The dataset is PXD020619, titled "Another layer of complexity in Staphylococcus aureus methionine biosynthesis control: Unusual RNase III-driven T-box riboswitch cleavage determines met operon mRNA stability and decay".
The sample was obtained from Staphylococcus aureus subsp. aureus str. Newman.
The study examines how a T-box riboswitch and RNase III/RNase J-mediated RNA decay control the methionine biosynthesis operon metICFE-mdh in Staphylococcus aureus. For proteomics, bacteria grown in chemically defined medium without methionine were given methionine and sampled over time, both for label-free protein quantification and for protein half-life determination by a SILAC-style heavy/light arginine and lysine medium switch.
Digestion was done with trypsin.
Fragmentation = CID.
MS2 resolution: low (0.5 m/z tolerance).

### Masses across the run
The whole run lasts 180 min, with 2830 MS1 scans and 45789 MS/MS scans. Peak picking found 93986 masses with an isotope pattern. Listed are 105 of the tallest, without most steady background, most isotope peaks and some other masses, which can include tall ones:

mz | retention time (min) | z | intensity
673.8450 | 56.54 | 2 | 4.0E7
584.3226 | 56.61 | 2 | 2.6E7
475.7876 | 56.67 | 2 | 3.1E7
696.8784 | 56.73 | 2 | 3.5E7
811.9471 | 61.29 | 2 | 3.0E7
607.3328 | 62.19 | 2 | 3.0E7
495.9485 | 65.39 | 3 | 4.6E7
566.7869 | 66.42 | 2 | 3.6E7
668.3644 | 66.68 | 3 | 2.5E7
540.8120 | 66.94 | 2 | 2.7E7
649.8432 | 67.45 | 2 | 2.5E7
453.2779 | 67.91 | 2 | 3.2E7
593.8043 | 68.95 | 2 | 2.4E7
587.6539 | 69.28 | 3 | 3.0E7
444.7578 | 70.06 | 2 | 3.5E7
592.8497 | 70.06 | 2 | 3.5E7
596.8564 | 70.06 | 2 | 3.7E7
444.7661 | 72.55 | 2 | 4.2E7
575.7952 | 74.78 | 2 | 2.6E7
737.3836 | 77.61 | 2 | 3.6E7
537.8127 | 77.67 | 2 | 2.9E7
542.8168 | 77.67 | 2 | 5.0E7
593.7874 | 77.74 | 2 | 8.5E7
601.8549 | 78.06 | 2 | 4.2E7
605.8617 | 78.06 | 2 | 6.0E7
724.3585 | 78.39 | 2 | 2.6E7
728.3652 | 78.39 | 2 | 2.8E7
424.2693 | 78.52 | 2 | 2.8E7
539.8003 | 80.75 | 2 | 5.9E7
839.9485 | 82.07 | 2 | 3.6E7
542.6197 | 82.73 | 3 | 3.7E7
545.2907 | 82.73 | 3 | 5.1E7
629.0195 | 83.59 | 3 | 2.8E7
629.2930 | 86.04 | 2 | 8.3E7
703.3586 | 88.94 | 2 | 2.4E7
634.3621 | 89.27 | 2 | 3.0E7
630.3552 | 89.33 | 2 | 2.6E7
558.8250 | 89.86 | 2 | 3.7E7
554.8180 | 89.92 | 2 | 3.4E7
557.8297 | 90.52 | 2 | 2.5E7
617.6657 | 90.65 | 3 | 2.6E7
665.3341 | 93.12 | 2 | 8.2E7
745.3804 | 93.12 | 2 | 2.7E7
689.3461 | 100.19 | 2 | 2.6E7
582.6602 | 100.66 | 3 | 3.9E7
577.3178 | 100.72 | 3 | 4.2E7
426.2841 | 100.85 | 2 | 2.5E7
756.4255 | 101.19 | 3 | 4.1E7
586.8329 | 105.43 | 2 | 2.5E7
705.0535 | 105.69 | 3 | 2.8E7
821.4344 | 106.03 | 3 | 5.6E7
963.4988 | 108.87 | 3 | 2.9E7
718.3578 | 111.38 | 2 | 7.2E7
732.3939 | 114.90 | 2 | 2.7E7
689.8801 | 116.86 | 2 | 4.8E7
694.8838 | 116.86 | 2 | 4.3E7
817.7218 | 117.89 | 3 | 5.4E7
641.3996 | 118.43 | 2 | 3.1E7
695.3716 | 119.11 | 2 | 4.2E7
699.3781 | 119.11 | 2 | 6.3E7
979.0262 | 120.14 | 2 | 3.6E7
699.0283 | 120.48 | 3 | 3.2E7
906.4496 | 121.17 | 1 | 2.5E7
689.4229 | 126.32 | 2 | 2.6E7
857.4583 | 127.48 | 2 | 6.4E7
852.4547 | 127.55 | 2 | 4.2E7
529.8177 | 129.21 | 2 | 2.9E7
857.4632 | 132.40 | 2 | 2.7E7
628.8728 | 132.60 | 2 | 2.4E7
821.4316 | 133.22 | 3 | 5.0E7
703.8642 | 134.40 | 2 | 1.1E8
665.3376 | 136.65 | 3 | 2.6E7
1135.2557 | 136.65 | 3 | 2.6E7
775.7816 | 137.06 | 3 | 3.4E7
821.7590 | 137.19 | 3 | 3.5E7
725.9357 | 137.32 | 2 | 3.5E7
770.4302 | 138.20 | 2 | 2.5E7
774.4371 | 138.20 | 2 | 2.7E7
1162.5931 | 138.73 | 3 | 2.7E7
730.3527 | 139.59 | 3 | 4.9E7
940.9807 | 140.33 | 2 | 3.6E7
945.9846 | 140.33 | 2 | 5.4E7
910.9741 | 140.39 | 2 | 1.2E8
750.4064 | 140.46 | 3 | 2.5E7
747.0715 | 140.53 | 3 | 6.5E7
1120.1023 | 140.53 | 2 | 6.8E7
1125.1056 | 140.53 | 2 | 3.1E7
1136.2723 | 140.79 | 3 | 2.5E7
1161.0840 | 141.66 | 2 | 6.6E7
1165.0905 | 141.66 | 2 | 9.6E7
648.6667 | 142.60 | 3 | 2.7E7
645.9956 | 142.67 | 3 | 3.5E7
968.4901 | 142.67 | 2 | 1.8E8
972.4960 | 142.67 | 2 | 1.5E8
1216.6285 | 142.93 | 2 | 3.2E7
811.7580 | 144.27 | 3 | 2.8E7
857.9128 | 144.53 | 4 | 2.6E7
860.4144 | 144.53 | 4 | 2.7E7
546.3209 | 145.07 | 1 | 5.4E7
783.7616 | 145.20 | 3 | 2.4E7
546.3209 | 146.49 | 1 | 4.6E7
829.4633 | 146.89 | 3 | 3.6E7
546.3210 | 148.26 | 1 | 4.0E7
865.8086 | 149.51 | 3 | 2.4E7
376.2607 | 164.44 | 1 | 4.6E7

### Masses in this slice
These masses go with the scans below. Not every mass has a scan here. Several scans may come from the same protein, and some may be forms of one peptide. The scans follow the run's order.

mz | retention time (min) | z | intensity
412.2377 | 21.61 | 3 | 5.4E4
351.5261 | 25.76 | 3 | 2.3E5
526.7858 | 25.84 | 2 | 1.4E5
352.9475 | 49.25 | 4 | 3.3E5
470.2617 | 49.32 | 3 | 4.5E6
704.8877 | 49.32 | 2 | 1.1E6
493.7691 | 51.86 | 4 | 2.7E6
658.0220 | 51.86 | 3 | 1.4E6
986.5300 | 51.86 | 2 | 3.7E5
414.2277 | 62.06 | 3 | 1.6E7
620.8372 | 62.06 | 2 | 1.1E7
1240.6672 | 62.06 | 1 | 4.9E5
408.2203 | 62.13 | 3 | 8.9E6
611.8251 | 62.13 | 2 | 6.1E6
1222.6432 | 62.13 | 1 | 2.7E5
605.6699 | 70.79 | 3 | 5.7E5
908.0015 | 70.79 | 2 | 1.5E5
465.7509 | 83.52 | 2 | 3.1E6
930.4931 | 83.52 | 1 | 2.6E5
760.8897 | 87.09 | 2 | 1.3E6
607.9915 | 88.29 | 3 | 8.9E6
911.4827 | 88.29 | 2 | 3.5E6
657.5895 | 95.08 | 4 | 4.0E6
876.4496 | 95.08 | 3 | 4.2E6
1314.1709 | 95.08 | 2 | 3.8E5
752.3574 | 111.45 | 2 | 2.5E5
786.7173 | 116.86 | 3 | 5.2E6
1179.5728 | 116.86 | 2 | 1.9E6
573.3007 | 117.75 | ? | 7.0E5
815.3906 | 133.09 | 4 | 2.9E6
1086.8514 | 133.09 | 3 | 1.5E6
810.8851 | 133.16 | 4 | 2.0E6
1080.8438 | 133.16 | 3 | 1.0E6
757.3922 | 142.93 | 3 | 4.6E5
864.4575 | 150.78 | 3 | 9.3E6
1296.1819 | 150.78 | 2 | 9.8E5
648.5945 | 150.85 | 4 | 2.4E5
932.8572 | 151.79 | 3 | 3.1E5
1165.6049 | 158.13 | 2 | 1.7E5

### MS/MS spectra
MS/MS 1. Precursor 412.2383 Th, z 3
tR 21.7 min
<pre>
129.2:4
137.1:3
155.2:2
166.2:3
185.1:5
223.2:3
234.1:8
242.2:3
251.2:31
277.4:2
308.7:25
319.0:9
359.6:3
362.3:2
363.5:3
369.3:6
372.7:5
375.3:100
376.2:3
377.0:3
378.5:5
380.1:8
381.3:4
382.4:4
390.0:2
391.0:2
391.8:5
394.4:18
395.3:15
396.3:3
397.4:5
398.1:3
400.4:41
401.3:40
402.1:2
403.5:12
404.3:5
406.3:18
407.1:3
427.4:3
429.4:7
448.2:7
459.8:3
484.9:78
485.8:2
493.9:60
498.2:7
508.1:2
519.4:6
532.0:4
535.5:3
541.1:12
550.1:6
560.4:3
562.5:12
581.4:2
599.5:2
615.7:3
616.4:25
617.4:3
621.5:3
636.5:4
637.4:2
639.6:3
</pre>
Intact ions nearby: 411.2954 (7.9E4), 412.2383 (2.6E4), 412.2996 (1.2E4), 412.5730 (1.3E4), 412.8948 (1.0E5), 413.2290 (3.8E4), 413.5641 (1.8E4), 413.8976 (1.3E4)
Peak labels: none made
Match: unknown

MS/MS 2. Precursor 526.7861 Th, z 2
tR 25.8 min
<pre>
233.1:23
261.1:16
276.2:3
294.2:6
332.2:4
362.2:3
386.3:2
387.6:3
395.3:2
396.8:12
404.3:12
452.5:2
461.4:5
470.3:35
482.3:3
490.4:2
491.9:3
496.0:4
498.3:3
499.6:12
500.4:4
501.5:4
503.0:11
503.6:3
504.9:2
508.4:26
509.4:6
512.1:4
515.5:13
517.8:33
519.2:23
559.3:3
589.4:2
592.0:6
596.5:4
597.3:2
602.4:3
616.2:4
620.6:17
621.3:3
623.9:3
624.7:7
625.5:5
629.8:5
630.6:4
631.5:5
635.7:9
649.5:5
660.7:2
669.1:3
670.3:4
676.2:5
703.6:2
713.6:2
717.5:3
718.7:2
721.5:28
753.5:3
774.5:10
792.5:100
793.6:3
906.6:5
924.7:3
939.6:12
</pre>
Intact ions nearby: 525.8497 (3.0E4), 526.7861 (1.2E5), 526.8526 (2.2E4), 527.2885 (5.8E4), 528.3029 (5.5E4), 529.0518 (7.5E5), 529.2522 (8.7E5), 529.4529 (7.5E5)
Peak labels:
276.2 y2 +EK
404.3 y3 +K
620.6 y5 +TD
721.5 y6 +T
792.5 y7 +A
396.8 y7^2
939.6 y8 +F
470.3 y8^2
261.1 b2 +IF
332.2 b3 +A
649.5 b6 +TTD
906.6 b8 +KE
386.3 y3-H2O
602.4 y5-H2O
774.5 y7-H2O
631.5 b6-H2O
233.1 a2
517.8 precursor-H2O^2
793.6 y7 M+1
Match: IFATTDKEK
Confidence in the match: 99%
Source protein: Glucose-6-phosphate isomerase (pgi, A6QFH3)

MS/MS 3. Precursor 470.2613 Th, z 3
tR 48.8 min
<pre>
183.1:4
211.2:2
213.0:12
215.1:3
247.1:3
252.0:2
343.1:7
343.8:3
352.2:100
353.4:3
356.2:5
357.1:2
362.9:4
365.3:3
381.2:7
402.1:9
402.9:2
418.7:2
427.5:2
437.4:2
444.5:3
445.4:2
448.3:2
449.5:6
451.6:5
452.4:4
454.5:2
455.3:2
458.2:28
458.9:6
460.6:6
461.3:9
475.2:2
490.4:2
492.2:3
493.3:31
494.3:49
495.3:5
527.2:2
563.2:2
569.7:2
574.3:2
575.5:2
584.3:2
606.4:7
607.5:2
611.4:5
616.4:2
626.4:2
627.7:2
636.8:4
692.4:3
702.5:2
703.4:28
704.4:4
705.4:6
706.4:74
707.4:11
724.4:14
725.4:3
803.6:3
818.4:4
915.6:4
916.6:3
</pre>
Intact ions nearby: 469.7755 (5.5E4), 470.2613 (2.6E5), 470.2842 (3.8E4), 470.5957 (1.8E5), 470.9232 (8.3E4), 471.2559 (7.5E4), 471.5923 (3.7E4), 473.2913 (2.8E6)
Peak labels:
356.2 y3 +NSK[+8.0142]
493.3 y4 +H
606.4 y5 +I
703.4 y6 +P
352.2 y6^2
818.4 y7 +D
915.6 y8 +P
458.2 y8^2
381.2 b3 +R[+10.0083]DV
494.3 b4 +L
706.4 b6 +PD
803.6 b7 +P
402.1 b7^2
495.3 b4 M+1
607.5 y5 M+1
704.4 y6 M+1
707.4 b6 M+1
Match: R[+10.0083]DVLPDPIHNSK[+8.0142]
Confidence in the match: 99%
Source protein: Small ribosomal subunit protein uS7 (rpsG, A6QEJ8)

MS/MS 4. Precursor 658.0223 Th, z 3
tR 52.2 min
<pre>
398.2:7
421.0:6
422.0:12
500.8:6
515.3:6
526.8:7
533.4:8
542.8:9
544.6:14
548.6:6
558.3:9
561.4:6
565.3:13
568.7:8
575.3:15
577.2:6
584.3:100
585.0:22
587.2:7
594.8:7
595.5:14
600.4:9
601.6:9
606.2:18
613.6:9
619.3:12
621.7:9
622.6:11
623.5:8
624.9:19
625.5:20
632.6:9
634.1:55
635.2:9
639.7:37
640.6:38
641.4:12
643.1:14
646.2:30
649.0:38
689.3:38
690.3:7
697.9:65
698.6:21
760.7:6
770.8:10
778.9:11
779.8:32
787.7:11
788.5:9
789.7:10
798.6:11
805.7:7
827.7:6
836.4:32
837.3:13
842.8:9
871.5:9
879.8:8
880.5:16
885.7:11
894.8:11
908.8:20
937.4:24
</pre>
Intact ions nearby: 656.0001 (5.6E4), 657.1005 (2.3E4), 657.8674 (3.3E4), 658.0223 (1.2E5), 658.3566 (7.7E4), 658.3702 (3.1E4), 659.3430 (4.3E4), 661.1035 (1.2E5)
Peak labels:
577.2 y4
422.0 y6^2 +VR[+10.0083]
584.3 y9^2 +PVE
634.1 y10^2 +V
697.9 y11^2 +Q
779.8 y12^2 +Y
836.4 y13^2 +N
587.2 y14^3 +S
894.8 b16^2
526.8 y8-H2O^2
398.2 b5-NH3
Match: VGGSNYQVPVEVR[+10.0083]PER[+10.0083]R[+10.0083]
Confidence in the match: 99%
Source protein: Small ribosomal subunit protein uS7 (rpsG, A6QEJ8)

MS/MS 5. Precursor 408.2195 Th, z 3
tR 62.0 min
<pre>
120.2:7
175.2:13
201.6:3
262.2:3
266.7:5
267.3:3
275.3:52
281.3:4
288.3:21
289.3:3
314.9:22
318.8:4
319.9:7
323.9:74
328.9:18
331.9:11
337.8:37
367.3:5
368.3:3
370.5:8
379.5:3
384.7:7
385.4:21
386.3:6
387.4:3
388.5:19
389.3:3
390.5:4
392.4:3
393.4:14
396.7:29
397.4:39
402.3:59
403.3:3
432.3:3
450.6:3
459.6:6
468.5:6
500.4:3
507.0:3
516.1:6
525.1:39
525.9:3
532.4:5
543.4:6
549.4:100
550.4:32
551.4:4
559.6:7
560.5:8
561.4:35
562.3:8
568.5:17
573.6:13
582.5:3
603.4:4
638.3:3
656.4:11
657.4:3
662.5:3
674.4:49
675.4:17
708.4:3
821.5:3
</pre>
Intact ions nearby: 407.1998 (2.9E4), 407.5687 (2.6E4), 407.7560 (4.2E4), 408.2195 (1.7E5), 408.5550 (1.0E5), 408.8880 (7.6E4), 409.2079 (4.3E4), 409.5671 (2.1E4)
Peak labels:
175.2 y1 +R
288.3 y2 +L
402.3 y3 +N
549.4 y4 +F
662.5 y5 +L
331.9 y5^2
396.7 y6^2 +E
568.5 y9^2 +SKE
432.3 b4
561.4 b5 +E
281.3 b5^2
674.4 b6 +L
337.8 b6^2
821.5 b7 +F
468.5 b8^2 +N
385.4 y3-NH3
532.4 y4-NH3
656.4 b6-H2O
328.9 b6-H2O^2
275.3 a3 or y4^2
525.1 y8^2 or b9^2
120.2 immonium F
386.3 y3-NH3 M+1
403.3 y3 M+1
550.4 y4 M+1
562.3 b5 M+1
675.4 b6 M+1
Match: SSKEELFNLR
Confidence in the match: 99%
Source protein: Large ribosomal subunit protein uL29 (rpmC, P66172)

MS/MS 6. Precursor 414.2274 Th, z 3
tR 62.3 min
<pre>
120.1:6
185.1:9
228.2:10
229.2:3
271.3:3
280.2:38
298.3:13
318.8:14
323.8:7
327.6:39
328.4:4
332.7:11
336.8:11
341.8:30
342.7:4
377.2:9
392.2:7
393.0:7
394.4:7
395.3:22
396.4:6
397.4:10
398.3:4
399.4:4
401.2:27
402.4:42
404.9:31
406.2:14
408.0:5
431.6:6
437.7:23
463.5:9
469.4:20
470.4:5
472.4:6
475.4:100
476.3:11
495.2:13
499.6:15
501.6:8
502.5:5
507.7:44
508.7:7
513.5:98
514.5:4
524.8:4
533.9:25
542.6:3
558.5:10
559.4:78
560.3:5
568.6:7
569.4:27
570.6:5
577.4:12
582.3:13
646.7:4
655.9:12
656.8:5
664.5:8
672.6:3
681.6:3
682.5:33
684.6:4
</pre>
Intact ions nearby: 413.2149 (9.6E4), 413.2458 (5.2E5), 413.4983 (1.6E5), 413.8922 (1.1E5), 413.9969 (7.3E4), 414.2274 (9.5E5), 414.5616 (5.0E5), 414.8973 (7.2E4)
Peak labels:
185.1 y1 +R[+10.0083]
298.3 y2 +L
559.4 y4 +FN
672.6 y5 +L
336.8 y5^2
401.2 y6^2 +E
533.9 y8^2 +K[+8.0142]E
577.4 y9^2 +S
569.4 b5
682.5 b6 +L
341.8 b6^2
472.4 b8^2 +FN
395.3 y3-NH3
463.5 b8-H2O^2
280.2 y2-H2O or y4^2
120.1 immonium F
396.4 y3-NH3 M+1
560.3 y4 M+1
570.6 b5 M+1
Match: SSK[+8.0142]EELFNLR[+10.0083]
Confidence in the match: 99%
Source protein: Large ribosomal subunit protein uL29 (rpmC, P66172)

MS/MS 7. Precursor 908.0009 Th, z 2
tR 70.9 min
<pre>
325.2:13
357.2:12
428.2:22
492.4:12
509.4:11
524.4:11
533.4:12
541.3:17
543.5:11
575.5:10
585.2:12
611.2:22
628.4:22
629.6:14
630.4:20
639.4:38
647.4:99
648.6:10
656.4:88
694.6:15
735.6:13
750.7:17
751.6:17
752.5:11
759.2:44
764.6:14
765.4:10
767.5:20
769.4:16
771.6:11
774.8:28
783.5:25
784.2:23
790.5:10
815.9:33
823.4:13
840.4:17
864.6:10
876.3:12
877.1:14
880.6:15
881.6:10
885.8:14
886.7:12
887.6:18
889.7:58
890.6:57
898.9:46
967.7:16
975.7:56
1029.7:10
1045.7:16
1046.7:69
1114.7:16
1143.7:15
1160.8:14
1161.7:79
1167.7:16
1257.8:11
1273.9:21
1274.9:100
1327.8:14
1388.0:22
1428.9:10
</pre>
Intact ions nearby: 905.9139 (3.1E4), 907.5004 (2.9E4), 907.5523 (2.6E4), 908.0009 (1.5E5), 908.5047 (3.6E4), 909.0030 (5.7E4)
Peak labels:
575.5 y6
790.5 y8 +NT
975.7 y10 +AN
1046.7 y11 +A
1161.7 y12 +D
1274.9 y13 +L
1388.0 y14 +I
694.6 y14^2
759.2 y15^2 +E
815.9 y16^2 +N
428.2 b4
541.3 b5 +I
769.4 b7 +LD
840.4 b8 +A
1143.7 y12-H2O
1257.8 y13-NH3
524.4 b5-NH3
898.9 precursor-H2O^2
Match: LANEILDAANNTGGAVK[+8.0142]K[+8.0142]
Confidence in the match: 99%
Source protein: Small ribosomal subunit protein uS7 (rpsG, A6QEJ8)

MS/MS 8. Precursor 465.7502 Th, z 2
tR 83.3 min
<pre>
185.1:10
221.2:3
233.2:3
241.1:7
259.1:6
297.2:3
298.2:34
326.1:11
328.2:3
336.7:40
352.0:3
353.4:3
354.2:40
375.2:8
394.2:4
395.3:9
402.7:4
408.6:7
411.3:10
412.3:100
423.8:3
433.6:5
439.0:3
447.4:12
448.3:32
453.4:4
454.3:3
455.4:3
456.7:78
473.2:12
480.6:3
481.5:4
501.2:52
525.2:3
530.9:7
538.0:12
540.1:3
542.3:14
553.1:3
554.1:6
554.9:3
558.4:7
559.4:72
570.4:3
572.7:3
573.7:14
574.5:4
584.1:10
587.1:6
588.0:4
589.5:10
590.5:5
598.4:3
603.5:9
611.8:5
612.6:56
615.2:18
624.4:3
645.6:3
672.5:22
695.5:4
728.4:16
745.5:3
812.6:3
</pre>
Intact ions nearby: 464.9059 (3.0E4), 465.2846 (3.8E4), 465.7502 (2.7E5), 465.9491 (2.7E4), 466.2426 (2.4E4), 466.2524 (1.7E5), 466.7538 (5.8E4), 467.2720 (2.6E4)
Against scan 6, the neutral mass is about 310.17 Da lighter. The peaks in common include that scan's y1, y2, y4, y5 and y5^2. Shifted by that mass: scan 6's b5 to 259.1 (b2 here).
Peak labels:
185.1 y1 +R[+10.0083]
298.2 y2 +L
412.3 y3 +N
559.4 y4 +F
672.5 y5 +L
336.7 y5^2
259.1 b2 +EE
395.3 y3-NH3
542.3 y4-NH3
241.1 b2-H2O
354.2 b3-H2O
501.2 b4-H2O
615.2 b5-H2O
728.4 b6-H2O
456.7 precursor-H2O^2
Match: EELFNLR[+10.0083]
Confidence in the match: 99%
Source protein: Large ribosomal subunit protein uL29 (rpmC, P66172)

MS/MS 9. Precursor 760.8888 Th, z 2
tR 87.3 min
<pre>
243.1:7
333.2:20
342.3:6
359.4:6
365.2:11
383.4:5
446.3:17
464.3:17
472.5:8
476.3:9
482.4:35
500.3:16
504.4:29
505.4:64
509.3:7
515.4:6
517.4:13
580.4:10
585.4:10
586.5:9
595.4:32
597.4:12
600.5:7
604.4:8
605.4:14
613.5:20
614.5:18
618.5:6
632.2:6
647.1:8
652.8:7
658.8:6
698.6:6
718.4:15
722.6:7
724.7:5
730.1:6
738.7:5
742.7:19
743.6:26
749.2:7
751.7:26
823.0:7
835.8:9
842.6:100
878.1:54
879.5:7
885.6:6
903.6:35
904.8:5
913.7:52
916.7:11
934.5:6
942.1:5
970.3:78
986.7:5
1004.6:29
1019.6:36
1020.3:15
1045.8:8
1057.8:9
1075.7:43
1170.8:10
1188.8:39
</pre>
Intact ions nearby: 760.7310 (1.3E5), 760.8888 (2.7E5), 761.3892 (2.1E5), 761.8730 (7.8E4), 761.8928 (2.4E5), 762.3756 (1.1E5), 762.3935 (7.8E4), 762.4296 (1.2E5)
Peak labels:
476.3 y4
605.4 y5 +E
718.4 y6 +L
903.6 y8 +GQ
1004.6 y9 +T
1075.7 y10 +A
1188.8 y11 +L
333.2 b2 +[+57.0215]-FQ
446.3 b3 +L
517.4 b4 +A
618.5 b5 +T
916.7 b8 +GQL
1045.8 b9 +E
885.6 y8-H2O
986.7 y9-H2O
500.3 b4-NH3
600.5 b5-H2O
904.8 y8 M+1
Match: [+57.0215]-FQLATGQLEETAR
Confidence in the match: 70%
Source protein: Large ribosomal subunit protein uL29 (rpmC, P66172), if the peptide is right

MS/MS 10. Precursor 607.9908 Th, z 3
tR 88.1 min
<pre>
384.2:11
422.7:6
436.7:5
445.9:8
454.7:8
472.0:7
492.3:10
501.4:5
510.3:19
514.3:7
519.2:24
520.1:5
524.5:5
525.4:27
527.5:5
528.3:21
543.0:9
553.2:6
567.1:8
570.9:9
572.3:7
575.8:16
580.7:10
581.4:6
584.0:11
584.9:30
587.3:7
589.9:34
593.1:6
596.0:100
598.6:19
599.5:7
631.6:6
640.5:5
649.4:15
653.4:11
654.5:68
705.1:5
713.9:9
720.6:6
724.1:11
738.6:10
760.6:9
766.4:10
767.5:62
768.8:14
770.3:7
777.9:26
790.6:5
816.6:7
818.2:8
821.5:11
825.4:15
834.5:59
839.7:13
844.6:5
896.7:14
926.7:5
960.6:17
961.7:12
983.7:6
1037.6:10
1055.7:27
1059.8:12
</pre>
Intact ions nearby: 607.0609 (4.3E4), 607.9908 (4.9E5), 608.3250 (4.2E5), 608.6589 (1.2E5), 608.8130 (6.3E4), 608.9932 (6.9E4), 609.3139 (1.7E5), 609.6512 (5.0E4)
Peak labels:
525.4 y4
654.5 y5 +E
767.5 y6 +I
896.7 y7 +E
983.7 y8 +S
492.3 y8^2
543.0 y9^2 +T
790.6 y13^2
524.5 b4
738.6 b6 +LT
839.7 b7 +T
926.7 b8 +S
1055.7 b9 +E
528.3 b9^2
649.4 b11^2 +IE
713.9 b12^2 +E
777.9 b13^2 +Q
834.5 b14^2 +I
1037.6 b9-H2O
Match: EIR[+10.0083]DLTTSEIEEQIK[+8.0142]
Confidence in the match: 99%
Source protein: Large ribosomal subunit protein uL29 (rpmC, P66172)

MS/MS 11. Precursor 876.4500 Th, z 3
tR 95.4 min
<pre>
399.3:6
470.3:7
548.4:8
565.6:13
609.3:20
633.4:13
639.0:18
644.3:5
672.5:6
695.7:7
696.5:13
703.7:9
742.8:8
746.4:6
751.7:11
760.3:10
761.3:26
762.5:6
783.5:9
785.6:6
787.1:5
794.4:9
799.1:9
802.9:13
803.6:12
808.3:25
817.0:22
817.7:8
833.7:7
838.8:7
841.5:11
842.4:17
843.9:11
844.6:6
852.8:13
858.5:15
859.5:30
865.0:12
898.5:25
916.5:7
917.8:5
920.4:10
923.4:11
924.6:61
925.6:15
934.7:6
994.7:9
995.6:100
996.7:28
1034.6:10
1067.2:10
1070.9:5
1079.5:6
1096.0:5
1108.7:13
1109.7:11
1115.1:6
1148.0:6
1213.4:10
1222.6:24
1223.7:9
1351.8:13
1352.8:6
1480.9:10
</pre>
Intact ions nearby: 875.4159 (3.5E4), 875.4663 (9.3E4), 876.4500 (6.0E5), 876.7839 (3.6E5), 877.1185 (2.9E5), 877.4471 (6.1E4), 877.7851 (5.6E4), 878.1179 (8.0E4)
Peak labels:
399.3 y3 +TIR[+10.0083]
470.3 y4 +A
633.4 y5 +Y
761.3 y6 +Q
924.6 y7 +Y
995.6 y8 +A
1108.7 y9 +I
1222.6 y10 +N
1351.8 y11 +E
1480.9 y12 +E
923.4 y15^2 +DK[+8.0142]L
609.3 b5
696.5 b6 +S
783.5 b7 +S
898.5 b8 +D
1034.6 b9 +K[+8.0142]
639.0 b11^2 +LE
703.7 b12^2 +E
760.3 b13^2 +N
817.0 b14^2 +I
1079.5 b18^2
1115.1 b19^2 +A
751.7 b13-H2O^2
1213.4 b21-H2O^2
852.8 b15^2 or y21^3
925.6 y7 M+1
996.7 y8 M+1
1109.7 y9 M+1
1223.7 y10 M+1
1352.8 y11 M+1
Match: AR[+10.0083]EELSSDK[+8.0142]LEENIAYQYATIR[+10.0083]
Confidence in the match: 99%
Source protein: Glucose-6-phosphate isomerase (pgi, A6QFH3)

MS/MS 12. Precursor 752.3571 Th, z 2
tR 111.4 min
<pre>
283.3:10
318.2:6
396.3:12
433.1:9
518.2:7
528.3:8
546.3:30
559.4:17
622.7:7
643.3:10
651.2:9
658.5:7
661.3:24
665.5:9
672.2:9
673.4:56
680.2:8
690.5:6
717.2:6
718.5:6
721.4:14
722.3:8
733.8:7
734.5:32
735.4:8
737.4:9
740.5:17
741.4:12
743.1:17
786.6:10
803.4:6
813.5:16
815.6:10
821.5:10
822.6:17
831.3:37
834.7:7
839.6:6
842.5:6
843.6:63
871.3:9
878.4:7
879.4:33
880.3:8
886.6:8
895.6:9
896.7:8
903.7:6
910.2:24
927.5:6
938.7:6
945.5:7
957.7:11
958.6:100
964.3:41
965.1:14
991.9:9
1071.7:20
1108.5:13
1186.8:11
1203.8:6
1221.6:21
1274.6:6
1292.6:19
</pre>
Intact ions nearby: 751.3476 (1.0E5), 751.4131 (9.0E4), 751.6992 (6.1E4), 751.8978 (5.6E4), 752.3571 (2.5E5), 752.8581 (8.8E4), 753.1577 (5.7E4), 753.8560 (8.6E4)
Peak labels:
283.3 y3 +AGK[+8.0142]
396.3 y4 +L
559.4 y5 +Y
673.4 y6 +N
786.6 y7 +L
843.6 y8 +G
958.6 y9 +D
1071.7 y10 +L
1186.8 y11 +D
318.2 b3 +DSD
433.1 b4 +D
546.3 b5 +L
661.3 b6 +D
718.5 b7 +G
831.3 b8 +L
945.5 b9 +N
1108.5 b10 +Y
1221.6 b11 +L
1292.6 b12 +A
528.3 b5-H2O
643.3 b6-H2O
813.5 b8-H2O
927.5 b9-H2O
1274.6 b12-H2O
518.2 a5
803.4 a8
Match: DSDDLDGLNYLAGK[+8.0142]
Confidence in the match: 99%
Source protein: Glucose-6-phosphate isomerase (pgi, A6QFH3)

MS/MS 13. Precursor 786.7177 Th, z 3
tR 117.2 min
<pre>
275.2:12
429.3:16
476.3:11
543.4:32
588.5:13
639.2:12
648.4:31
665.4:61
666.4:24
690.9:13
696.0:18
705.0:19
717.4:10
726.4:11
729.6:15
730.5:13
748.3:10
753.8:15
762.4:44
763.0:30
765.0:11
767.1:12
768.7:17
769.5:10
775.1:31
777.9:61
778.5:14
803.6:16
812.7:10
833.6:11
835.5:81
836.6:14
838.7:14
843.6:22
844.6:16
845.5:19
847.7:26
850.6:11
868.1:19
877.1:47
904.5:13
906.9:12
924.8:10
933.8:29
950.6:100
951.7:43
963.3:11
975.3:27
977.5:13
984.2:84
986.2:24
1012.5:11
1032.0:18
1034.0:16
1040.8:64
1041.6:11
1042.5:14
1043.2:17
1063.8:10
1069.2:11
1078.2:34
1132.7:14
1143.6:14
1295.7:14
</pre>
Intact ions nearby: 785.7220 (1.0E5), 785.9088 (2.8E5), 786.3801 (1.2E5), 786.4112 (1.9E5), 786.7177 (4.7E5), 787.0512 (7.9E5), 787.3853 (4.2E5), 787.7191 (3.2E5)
Peak labels:
275.2 y3 +AGK
665.4 y6 +NYL
778.5 y7 +L
835.5 y8 +G
950.6 y9 +D
1063.8 y10 +L
690.9 y13^2 +SDD
748.3 y14^2 +D
812.7 y15^2 +K
877.1 y16^2 +E
933.8 y17^2 +I
984.2 y18^2 +T
1040.8 y19^2 +I
1295.7 b11
648.4 b11^2
705.0 b12^2 +L
762.4 b13^2 +D
847.7 b15^2 +GL
904.5 b16^2 +N
986.2 b17^2 +Y
1042.5 b18^2 +L
1078.2 b19^2 +A
717.4 b6-H2O
845.5 b7-H2O
696.0 b12-H2O^2
838.7 b15-H2O^2
1069.2 b19-H2O^2
666.4 y6 M+1
836.6 y8 M+1
951.7 y9 M+1
Match: YDITIEKDSDDLDGLNYLAGK
Confidence in the match: 99%
Source protein: Glucose-6-phosphate isomerase (pgi, A6QFH3)

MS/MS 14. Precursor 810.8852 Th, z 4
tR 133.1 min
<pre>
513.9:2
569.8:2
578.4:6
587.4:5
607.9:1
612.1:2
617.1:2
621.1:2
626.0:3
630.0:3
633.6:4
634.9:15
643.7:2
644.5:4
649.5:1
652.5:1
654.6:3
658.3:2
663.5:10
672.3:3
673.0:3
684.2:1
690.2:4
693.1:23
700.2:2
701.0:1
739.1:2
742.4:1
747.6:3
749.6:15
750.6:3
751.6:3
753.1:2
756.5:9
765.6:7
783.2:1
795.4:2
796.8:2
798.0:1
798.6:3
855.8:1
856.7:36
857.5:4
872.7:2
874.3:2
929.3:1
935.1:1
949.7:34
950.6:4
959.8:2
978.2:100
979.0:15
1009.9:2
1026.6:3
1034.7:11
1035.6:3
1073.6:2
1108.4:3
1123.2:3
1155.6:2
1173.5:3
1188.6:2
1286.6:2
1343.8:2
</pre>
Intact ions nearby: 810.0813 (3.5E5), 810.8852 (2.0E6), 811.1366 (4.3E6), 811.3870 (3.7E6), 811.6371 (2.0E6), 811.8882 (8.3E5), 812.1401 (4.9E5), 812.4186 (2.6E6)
Peak labels:
795.4 y6
1073.6 y8 +YD
693.1 y11^2 +PVD
749.6 y12^2 +L
856.7 y14^2 +VD
949.7 y15^2 +W
978.2 y16^2 +G
1034.7 y17^2 +L
1026.6 b11
1173.5 b12 +F
587.4 b12^2
672.3 b14^2 +LG
765.6 b15^2 +W
634.9 b13-H2O^2
663.5 b14-H2O^2
756.5 b15-H2O^2
Match: TIHEGTGAGSDFLGWVDLPVDYDKEEFSR
Confidence in the match: 90%
Source protein: Glucose-6-phosphate isomerase (pgi, A6QFH3)

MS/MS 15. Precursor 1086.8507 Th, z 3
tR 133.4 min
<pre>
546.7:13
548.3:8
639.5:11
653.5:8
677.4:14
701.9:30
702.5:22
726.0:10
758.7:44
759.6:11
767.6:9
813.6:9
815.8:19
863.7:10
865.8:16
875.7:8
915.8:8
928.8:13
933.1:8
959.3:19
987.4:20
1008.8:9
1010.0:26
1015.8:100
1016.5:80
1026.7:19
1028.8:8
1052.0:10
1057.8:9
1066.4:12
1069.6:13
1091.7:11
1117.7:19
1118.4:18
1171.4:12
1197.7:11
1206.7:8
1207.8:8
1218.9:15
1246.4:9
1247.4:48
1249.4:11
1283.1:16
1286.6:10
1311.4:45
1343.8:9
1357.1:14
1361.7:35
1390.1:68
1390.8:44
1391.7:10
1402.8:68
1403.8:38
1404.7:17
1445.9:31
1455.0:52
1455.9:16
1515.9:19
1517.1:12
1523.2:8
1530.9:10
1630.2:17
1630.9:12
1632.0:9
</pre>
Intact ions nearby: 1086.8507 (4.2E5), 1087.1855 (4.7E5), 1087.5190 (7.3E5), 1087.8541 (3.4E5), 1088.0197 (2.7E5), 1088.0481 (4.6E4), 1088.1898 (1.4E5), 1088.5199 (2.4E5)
Against scan 14, the neutral mass is about 18.02 Da heavier. The peaks in common include that scan's b11. Moved by the same mass, divided by the ion's charge: that scan's y6 to 813.6, y8 to 1091.7, y11^2 to 701.9, y12^2 to 758.7, y14^2 to 865.8.
Peak labels:
548.3 y4
677.4 y5 +E
813.6 y6 +K[+8.0142]
928.8 y7 +D
1091.7 y8 +Y
546.7 y8^2
1206.7 y9 +D
653.5 y10^2 +V
1402.8 y11 +P
701.9 y11^2
1515.9 y12 +L
758.7 y12^2
1630.9 y13 +D
865.8 y14^2 +V
987.4 y16^2 +GW
1390.1 y25^2
1523.2 y27^2 +HE
1015.8 y27^3
639.5 b6
767.6 b8 +GA
1026.7 b11 +GSD
1286.6 b13 +FL
1343.8 b14 +G
863.7 b17-H2O^2
1207.8 y9 M+1
1403.8 y11 M+1
1517.1 y12 M+1
1632.0 y13 M+1
Match: TIHEGTGAGSDFLGWVDLPVDYDK[+8.0142]EEFSR[+10.0083]
Confidence in the match: 99%
Source protein: Glucose-6-phosphate isomerase (pgi, A6QFH3)

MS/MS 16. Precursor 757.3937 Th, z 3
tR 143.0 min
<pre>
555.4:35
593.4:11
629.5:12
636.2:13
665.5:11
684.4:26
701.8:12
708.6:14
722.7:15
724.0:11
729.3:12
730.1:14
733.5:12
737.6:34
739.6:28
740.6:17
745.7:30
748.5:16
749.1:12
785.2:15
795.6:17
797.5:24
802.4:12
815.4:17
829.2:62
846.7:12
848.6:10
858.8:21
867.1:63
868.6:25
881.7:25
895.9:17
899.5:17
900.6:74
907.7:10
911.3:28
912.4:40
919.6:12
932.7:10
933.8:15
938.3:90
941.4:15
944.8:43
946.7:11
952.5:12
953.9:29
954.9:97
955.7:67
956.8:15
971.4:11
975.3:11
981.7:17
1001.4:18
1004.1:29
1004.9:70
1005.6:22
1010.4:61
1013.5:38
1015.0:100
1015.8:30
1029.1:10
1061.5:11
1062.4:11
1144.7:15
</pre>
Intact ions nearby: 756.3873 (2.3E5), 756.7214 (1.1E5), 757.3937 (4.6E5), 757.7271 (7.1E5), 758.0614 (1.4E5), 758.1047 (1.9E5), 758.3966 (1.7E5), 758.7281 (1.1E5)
Peak labels:
555.4 y5
684.4 y6 +E
797.5 y7 +L
912.4 y8 +D
1013.5 y9 +T
593.4 b5
868.6 b8 +AGF
1144.7 b10 +LY
629.5 b11^2 +L
737.6 b13^2 +TD
944.8 b17^2
1010.4 y18^2 or b18^2
Match: K[+8.0142]DEVLAGFLYLTDLEGDMPK[+8.0142]
Confidence in the match: 99%
Source protein: Nitroreductase family protein (NWMN_0773, A0A0H3KBN0)

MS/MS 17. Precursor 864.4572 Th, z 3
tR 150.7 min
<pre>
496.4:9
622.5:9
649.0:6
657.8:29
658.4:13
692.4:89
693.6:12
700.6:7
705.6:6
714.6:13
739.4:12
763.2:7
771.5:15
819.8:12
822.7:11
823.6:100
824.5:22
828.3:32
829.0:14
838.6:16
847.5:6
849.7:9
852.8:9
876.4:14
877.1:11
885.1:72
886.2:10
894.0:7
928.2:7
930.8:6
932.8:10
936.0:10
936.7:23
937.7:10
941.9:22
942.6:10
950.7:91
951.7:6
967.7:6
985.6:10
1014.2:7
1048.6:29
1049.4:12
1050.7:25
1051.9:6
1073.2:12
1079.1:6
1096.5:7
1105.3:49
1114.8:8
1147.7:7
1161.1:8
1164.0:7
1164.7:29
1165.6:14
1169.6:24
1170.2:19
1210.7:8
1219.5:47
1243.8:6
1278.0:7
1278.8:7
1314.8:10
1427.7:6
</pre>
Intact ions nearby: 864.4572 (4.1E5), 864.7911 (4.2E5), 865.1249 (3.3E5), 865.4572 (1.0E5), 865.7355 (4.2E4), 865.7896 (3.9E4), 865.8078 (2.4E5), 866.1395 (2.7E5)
Peak labels:
496.4 y4
692.4 y6 +PV
823.6 y7 +M
936.7 y8 +I
1050.7 y9 +N
1164.7 y10 +N
1278.0 y11 +I
838.6 b8
985.6 b9 +F
622.5 b11^2 +EE
1314.8 b12 +A
657.8 b12^2
1427.7 b13 +I
714.6 b13^2
771.5 b14^2 +N
828.3 b15^2 +N
885.1 b16^2 +I
950.7 b17^2 +M
1105.3 b20^2 +PVL
1169.6 b21^2 +E
1219.5 b22^2 +V
1147.7 y10-NH3
649.0 b12-H2O^2
705.6 b13-H2O^2
739.4 b7 or y13^2
693.6 y6 M+1
824.5 y7 M+1
937.7 y8 M+1
1051.9 y9 M+1
1165.6 y10 M+1
Match: SGR[+10.0083]DALEVFEEAINNIMPVLEVK[+8.0142]
Confidence in the match: 99%
Source protein: Small ribosomal subunit protein uS7 (rpsG, A6QEJ8)

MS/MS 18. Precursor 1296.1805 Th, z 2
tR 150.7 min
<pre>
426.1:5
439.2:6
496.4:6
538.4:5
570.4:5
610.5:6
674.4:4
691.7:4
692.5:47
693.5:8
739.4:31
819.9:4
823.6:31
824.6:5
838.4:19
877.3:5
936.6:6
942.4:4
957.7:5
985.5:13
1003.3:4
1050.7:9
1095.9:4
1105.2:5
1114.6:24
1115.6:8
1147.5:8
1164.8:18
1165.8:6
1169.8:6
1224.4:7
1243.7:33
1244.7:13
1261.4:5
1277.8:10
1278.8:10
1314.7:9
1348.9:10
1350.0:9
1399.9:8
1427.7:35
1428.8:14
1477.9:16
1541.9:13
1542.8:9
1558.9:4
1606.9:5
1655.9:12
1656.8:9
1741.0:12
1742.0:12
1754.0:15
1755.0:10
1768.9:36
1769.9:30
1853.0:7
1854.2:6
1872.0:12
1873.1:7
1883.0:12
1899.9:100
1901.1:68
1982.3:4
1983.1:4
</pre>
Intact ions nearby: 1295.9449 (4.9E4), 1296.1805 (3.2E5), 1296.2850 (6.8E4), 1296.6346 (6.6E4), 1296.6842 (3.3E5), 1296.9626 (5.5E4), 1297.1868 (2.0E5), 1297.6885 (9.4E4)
The same neutral mass as scan 17, in a different charge state and at about the same time. The peaks in common include that scan's b21^2, y4, y6, y7, y8, y9, y10 and y11.
Peak labels:
496.4 y4
692.5 y6 +PV
823.6 y7 +M
936.6 y8 +I
1050.7 y9 +N
1164.8 y10 +N
1277.8 y11 +I
1348.9 y12 +A
1477.9 y13 +E
1606.9 y14 +E
1754.0 y15 +F
1853.0 y16 +V
1224.4 y21^2
610.5 b6
739.4 b7 +E
838.4 b8 +V
985.5 b9 +F
1114.6 b10 +E
1243.7 b11 +E
1314.7 b12 +A
1427.7 b13 +I
1541.9 b14 +N
1655.9 b15 +N
1768.9 b16 +I
1899.9 b17 +M
1105.2 b20^2 +PVL
1169.8 b21^2 +E
674.4 y6-H2O
1883.0 b17-NH3
957.7 a9
1741.0 a16
1872.0 a17
693.5 y6 M+1
824.6 y7 M+1
1115.6 b10 M+1
1165.8 y10 M+1
1244.7 b11 M+1
1350.0 y12 M+1
1428.8 b13 M+1
1542.8 b14 M+1
1656.8 b15 M+1
1755.0 y15 M+1
1769.9 b16 M+1
1854.2 y16 M+1
1901.1 b17 M+1
Match: SGR[+10.0083]DALEVFEEAINNIMPVLEVK[+8.0142]
Confidence in the match: 99%
Source protein: Small ribosomal subunit protein uS7 (rpsG, A6QEJ8)

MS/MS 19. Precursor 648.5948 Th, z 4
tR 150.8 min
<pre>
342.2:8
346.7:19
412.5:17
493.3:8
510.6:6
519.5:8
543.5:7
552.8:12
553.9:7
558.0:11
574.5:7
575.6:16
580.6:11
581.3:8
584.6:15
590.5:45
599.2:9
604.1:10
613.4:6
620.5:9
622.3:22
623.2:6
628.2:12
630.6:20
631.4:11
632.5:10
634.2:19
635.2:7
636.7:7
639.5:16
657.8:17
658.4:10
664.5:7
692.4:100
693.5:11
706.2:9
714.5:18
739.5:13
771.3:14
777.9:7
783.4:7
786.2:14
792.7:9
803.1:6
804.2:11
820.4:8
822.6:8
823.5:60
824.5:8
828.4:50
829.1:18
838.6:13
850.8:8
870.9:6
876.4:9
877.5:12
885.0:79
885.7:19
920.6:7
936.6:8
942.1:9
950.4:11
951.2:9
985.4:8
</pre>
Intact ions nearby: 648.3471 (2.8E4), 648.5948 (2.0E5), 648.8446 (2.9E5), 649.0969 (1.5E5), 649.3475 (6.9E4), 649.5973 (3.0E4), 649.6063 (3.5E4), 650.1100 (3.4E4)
The same neutral mass as scan 17, at another charge and at about the same time. Shared peaks include scan 17's b13^2, b14^2, b15^2, b16^2, b17^2, y6, y7 and y8.
Peak labels:
692.4 y6
823.5 y7 +M
412.5 y7^2
936.6 y8 +I
639.5 y11^2 +INN
804.2 y14^2 +EEA
877.5 y15^2 +F
838.6 b8
985.4 b9 +F
558.0 b10^2 +E
622.3 b11^2 +E
657.8 b12^2 +A
714.5 b13^2 +I
771.3 b14^2 +N
828.4 b15^2 +N
885.0 b16^2 +I
950.4 b17^2 +M
820.4 b8-H2O
613.4 b11-H2O^2
739.5 b7 or y13^2
693.5 y6 M+1
824.5 y7 M+1
Match: SGR[+10.0083]DALEVFEEAINNIMPVLEVK[+8.0142]
Confidence in the match: 99%
Source protein: Small ribosomal subunit protein uS7 (rpsG, A6QEJ8)

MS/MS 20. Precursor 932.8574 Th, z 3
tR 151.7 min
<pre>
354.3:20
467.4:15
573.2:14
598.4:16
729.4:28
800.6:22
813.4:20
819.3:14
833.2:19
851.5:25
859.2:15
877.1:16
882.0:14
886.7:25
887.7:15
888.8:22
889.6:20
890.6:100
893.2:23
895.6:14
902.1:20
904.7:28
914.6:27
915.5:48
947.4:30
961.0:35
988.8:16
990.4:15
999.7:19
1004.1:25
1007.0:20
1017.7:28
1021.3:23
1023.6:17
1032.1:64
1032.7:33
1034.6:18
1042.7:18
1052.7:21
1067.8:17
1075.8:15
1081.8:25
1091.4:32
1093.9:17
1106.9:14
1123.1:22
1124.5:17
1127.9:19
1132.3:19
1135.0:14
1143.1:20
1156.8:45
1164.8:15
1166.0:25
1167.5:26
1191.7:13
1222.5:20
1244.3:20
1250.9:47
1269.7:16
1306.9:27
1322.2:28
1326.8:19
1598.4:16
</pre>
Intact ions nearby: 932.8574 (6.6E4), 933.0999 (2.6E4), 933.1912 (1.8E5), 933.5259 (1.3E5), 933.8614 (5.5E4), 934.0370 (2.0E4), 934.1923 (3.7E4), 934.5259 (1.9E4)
Peak labels:
354.3 y4
467.4 y5 +I
598.4 y6 +M
729.4 y7 +M
800.6 y8 +A
1042.7 y10 +IE
1156.8 y11 +N
1269.7 y12 +I
1326.8 y13 +G
890.6 y18^2
947.4 y19^2 +L
1032.1 y21^2 +GL
1081.8 y22^2 +V
904.7 b9
1017.7 b10 +L
1034.6 b21^2
1166.0 b23^2 +MM
1222.5 b24^2 +I
1250.9 b25^2 +G
833.2 y17-H2O^2
990.4 b20-H2O^2
1091.4 b22-H2O^2
Match: YSVLTAVGLLPIATAGINIEAMMIGAAK[+8.0142]
Confidence in the match: 99%
Source protein: Glucose-6-phosphate isomerase (pgi, A6QFH3)

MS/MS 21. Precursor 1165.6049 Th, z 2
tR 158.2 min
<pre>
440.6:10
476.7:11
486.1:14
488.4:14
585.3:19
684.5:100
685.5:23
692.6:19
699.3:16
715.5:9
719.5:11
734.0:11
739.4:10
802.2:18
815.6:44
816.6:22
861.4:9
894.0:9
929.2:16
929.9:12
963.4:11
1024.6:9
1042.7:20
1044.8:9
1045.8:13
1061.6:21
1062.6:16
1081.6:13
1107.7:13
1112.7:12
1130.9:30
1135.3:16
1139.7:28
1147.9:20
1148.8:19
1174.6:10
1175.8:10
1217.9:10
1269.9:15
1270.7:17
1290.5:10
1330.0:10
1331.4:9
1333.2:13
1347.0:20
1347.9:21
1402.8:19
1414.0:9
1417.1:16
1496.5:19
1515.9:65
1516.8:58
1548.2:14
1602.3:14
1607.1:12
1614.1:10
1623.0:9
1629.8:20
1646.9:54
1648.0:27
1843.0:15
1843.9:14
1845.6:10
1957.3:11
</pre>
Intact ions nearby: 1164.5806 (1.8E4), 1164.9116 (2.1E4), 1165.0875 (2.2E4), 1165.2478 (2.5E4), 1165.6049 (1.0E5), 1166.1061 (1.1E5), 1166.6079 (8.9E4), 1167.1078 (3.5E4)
Peak labels:
488.4 y4
684.5 y6 +PV
815.6 y7 +M
1042.7 y9 +NI
1269.9 y11 +IN
585.3 b5
861.4 b7 +FE
1061.6 b9 +EA
1174.6 b10 +I
1402.8 b12 +NN
1515.9 b13 +I
1646.9 b14 +M
1843.0 b16 +PV
1024.6 y9-H2O
1270.7 b11-H2O
1629.8 b14-NH3
685.5 y6 M+1
816.6 y7 M+1
1062.6 b9 M+1
1516.8 b13 M+1
1648.0 b14 M+1
1843.9 b16 M+1
Match: [+57.0215]-DALEVFEEAINNIMPVLEVK
Confidence in the match: 75%
Source protein: Small ribosomal subunit protein uS7 (rpsG, A6QEJ8), if the peptide is right

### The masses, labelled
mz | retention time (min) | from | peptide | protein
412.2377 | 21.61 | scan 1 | no label | -
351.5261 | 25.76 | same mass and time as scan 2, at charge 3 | IFATTDKEK | pgi
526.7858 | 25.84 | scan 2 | IFATTDKEK | pgi
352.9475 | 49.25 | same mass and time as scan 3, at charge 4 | R[+10.0083]DVLPDPIHNSK[+8.0142] | rpsG
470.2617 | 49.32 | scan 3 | R[+10.0083]DVLPDPIHNSK[+8.0142] | rpsG
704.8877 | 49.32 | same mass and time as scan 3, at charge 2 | R[+10.0083]DVLPDPIHNSK[+8.0142] | rpsG
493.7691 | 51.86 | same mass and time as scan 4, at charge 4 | VGGSNYQVPVEVR[+10.0083]PER[+10.0083]R[+10.0083] | rpsG
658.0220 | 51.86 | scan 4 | VGGSNYQVPVEVR[+10.0083]PER[+10.0083]R[+10.0083] | rpsG
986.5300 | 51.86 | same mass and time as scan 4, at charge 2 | VGGSNYQVPVEVR[+10.0083]PER[+10.0083]R[+10.0083] | rpsG
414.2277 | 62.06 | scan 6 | SSK[+8.0142]EELFNLR[+10.0083] | rpmC
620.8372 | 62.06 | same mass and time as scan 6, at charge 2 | SSK[+8.0142]EELFNLR[+10.0083] | rpmC
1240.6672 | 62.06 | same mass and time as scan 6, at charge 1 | SSK[+8.0142]EELFNLR[+10.0083] | rpmC
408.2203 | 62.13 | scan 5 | SSKEELFNLR | rpmC
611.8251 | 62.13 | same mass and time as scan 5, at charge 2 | SSKEELFNLR | rpmC
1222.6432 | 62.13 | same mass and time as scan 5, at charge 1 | SSKEELFNLR | rpmC
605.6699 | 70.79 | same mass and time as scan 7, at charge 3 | LANEILDAANNTGGAVK[+8.0142]K[+8.0142] | rpsG
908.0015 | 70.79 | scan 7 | LANEILDAANNTGGAVK[+8.0142]K[+8.0142] | rpsG
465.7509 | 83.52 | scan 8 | EELFNLR[+10.0083] | rpmC
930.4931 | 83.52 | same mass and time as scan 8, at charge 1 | EELFNLR[+10.0083] | rpmC
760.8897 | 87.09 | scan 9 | [+57.0215]-FQLATGQLEETAR (uncertain) | rpmC, if the peptide is right
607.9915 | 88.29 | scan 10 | EIR[+10.0083]DLTTSEIEEQIK[+8.0142] | rpmC
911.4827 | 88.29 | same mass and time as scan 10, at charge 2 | EIR[+10.0083]DLTTSEIEEQIK[+8.0142] | rpmC
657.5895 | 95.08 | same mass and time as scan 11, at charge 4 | AR[+10.0083]EELSSDK[+8.0142]LEENIAYQYATIR[+10.0083] | pgi
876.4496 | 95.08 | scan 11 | AR[+10.0083]EELSSDK[+8.0142]LEENIAYQYATIR[+10.0083] | pgi
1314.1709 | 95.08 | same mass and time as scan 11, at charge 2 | AR[+10.0083]EELSSDK[+8.0142]LEENIAYQYATIR[+10.0083] | pgi
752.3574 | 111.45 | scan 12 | DSDDLDGLNYLAGK[+8.0142] | pgi
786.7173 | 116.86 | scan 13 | YDITIEKDSDDLDGLNYLAGK | pgi
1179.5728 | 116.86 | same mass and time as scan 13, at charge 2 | YDITIEKDSDDLDGLNYLAGK | pgi
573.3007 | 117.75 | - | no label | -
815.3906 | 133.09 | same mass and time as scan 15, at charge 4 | TIHEGTGAGSDFLGWVDLPVDYDK[+8.0142]EEFSR[+10.0083] | pgi
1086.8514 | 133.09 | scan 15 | TIHEGTGAGSDFLGWVDLPVDYDK[+8.0142]EEFSR[+10.0083] | pgi
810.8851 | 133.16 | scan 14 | TIHEGTGAGSDFLGWVDLPVDYDKEEFSR | pgi
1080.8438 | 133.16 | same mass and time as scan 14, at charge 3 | TIHEGTGAGSDFLGWVDLPVDYDKEEFSR | pgi
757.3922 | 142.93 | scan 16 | K[+8.0142]DEVLAGFLYLTDLEGDMPK[+8.0142] | Nitroreductase family protein (A0A0H3KBN0)
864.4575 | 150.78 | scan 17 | SGR[+10.0083]DALEVFEEAINNIMPVLEVK[+8.0142] | rpsG
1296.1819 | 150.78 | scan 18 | SGR[+10.0083]DALEVFEEAINNIMPVLEVK[+8.0142] | rpsG
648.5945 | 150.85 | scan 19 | SGR[+10.0083]DALEVFEEAINNIMPVLEVK[+8.0142] | rpsG
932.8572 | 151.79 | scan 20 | YSVLTAVGLLPIATAGINIEAMMIGAAK[+8.0142] | pgi
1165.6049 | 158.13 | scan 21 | [+57.0215]-DALEVFEEAINNIMPVLEVK (uncertain) | rpsG, if the peptide is right

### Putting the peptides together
- Scans 2, 11, 12, 13, 14, 15 and 20: 6 peptides of Glucose-6-phosphate isomerase (pgi, A6QFH3). These scans cover residues 33-61, 170-178, 203-252 and 331-351 of its 443 residues.
- Scans 3, 4, 7, 17, 18 and 19: 4 peptides of Small ribosomal subunit protein uS7 (rpsG, A6QEJ8). These scans cover residues 10-21, 54-76, 80-96 and 120-137 of its 156 residues. Scan 21 may belong here too.
- Scans 5, 6, 8 and 10: 3 peptides of Large ribosomal subunit protein uL29 (rpmC, P66172). These scans cover residues 5-29 of its 69 residues. Scan 9 may belong here too.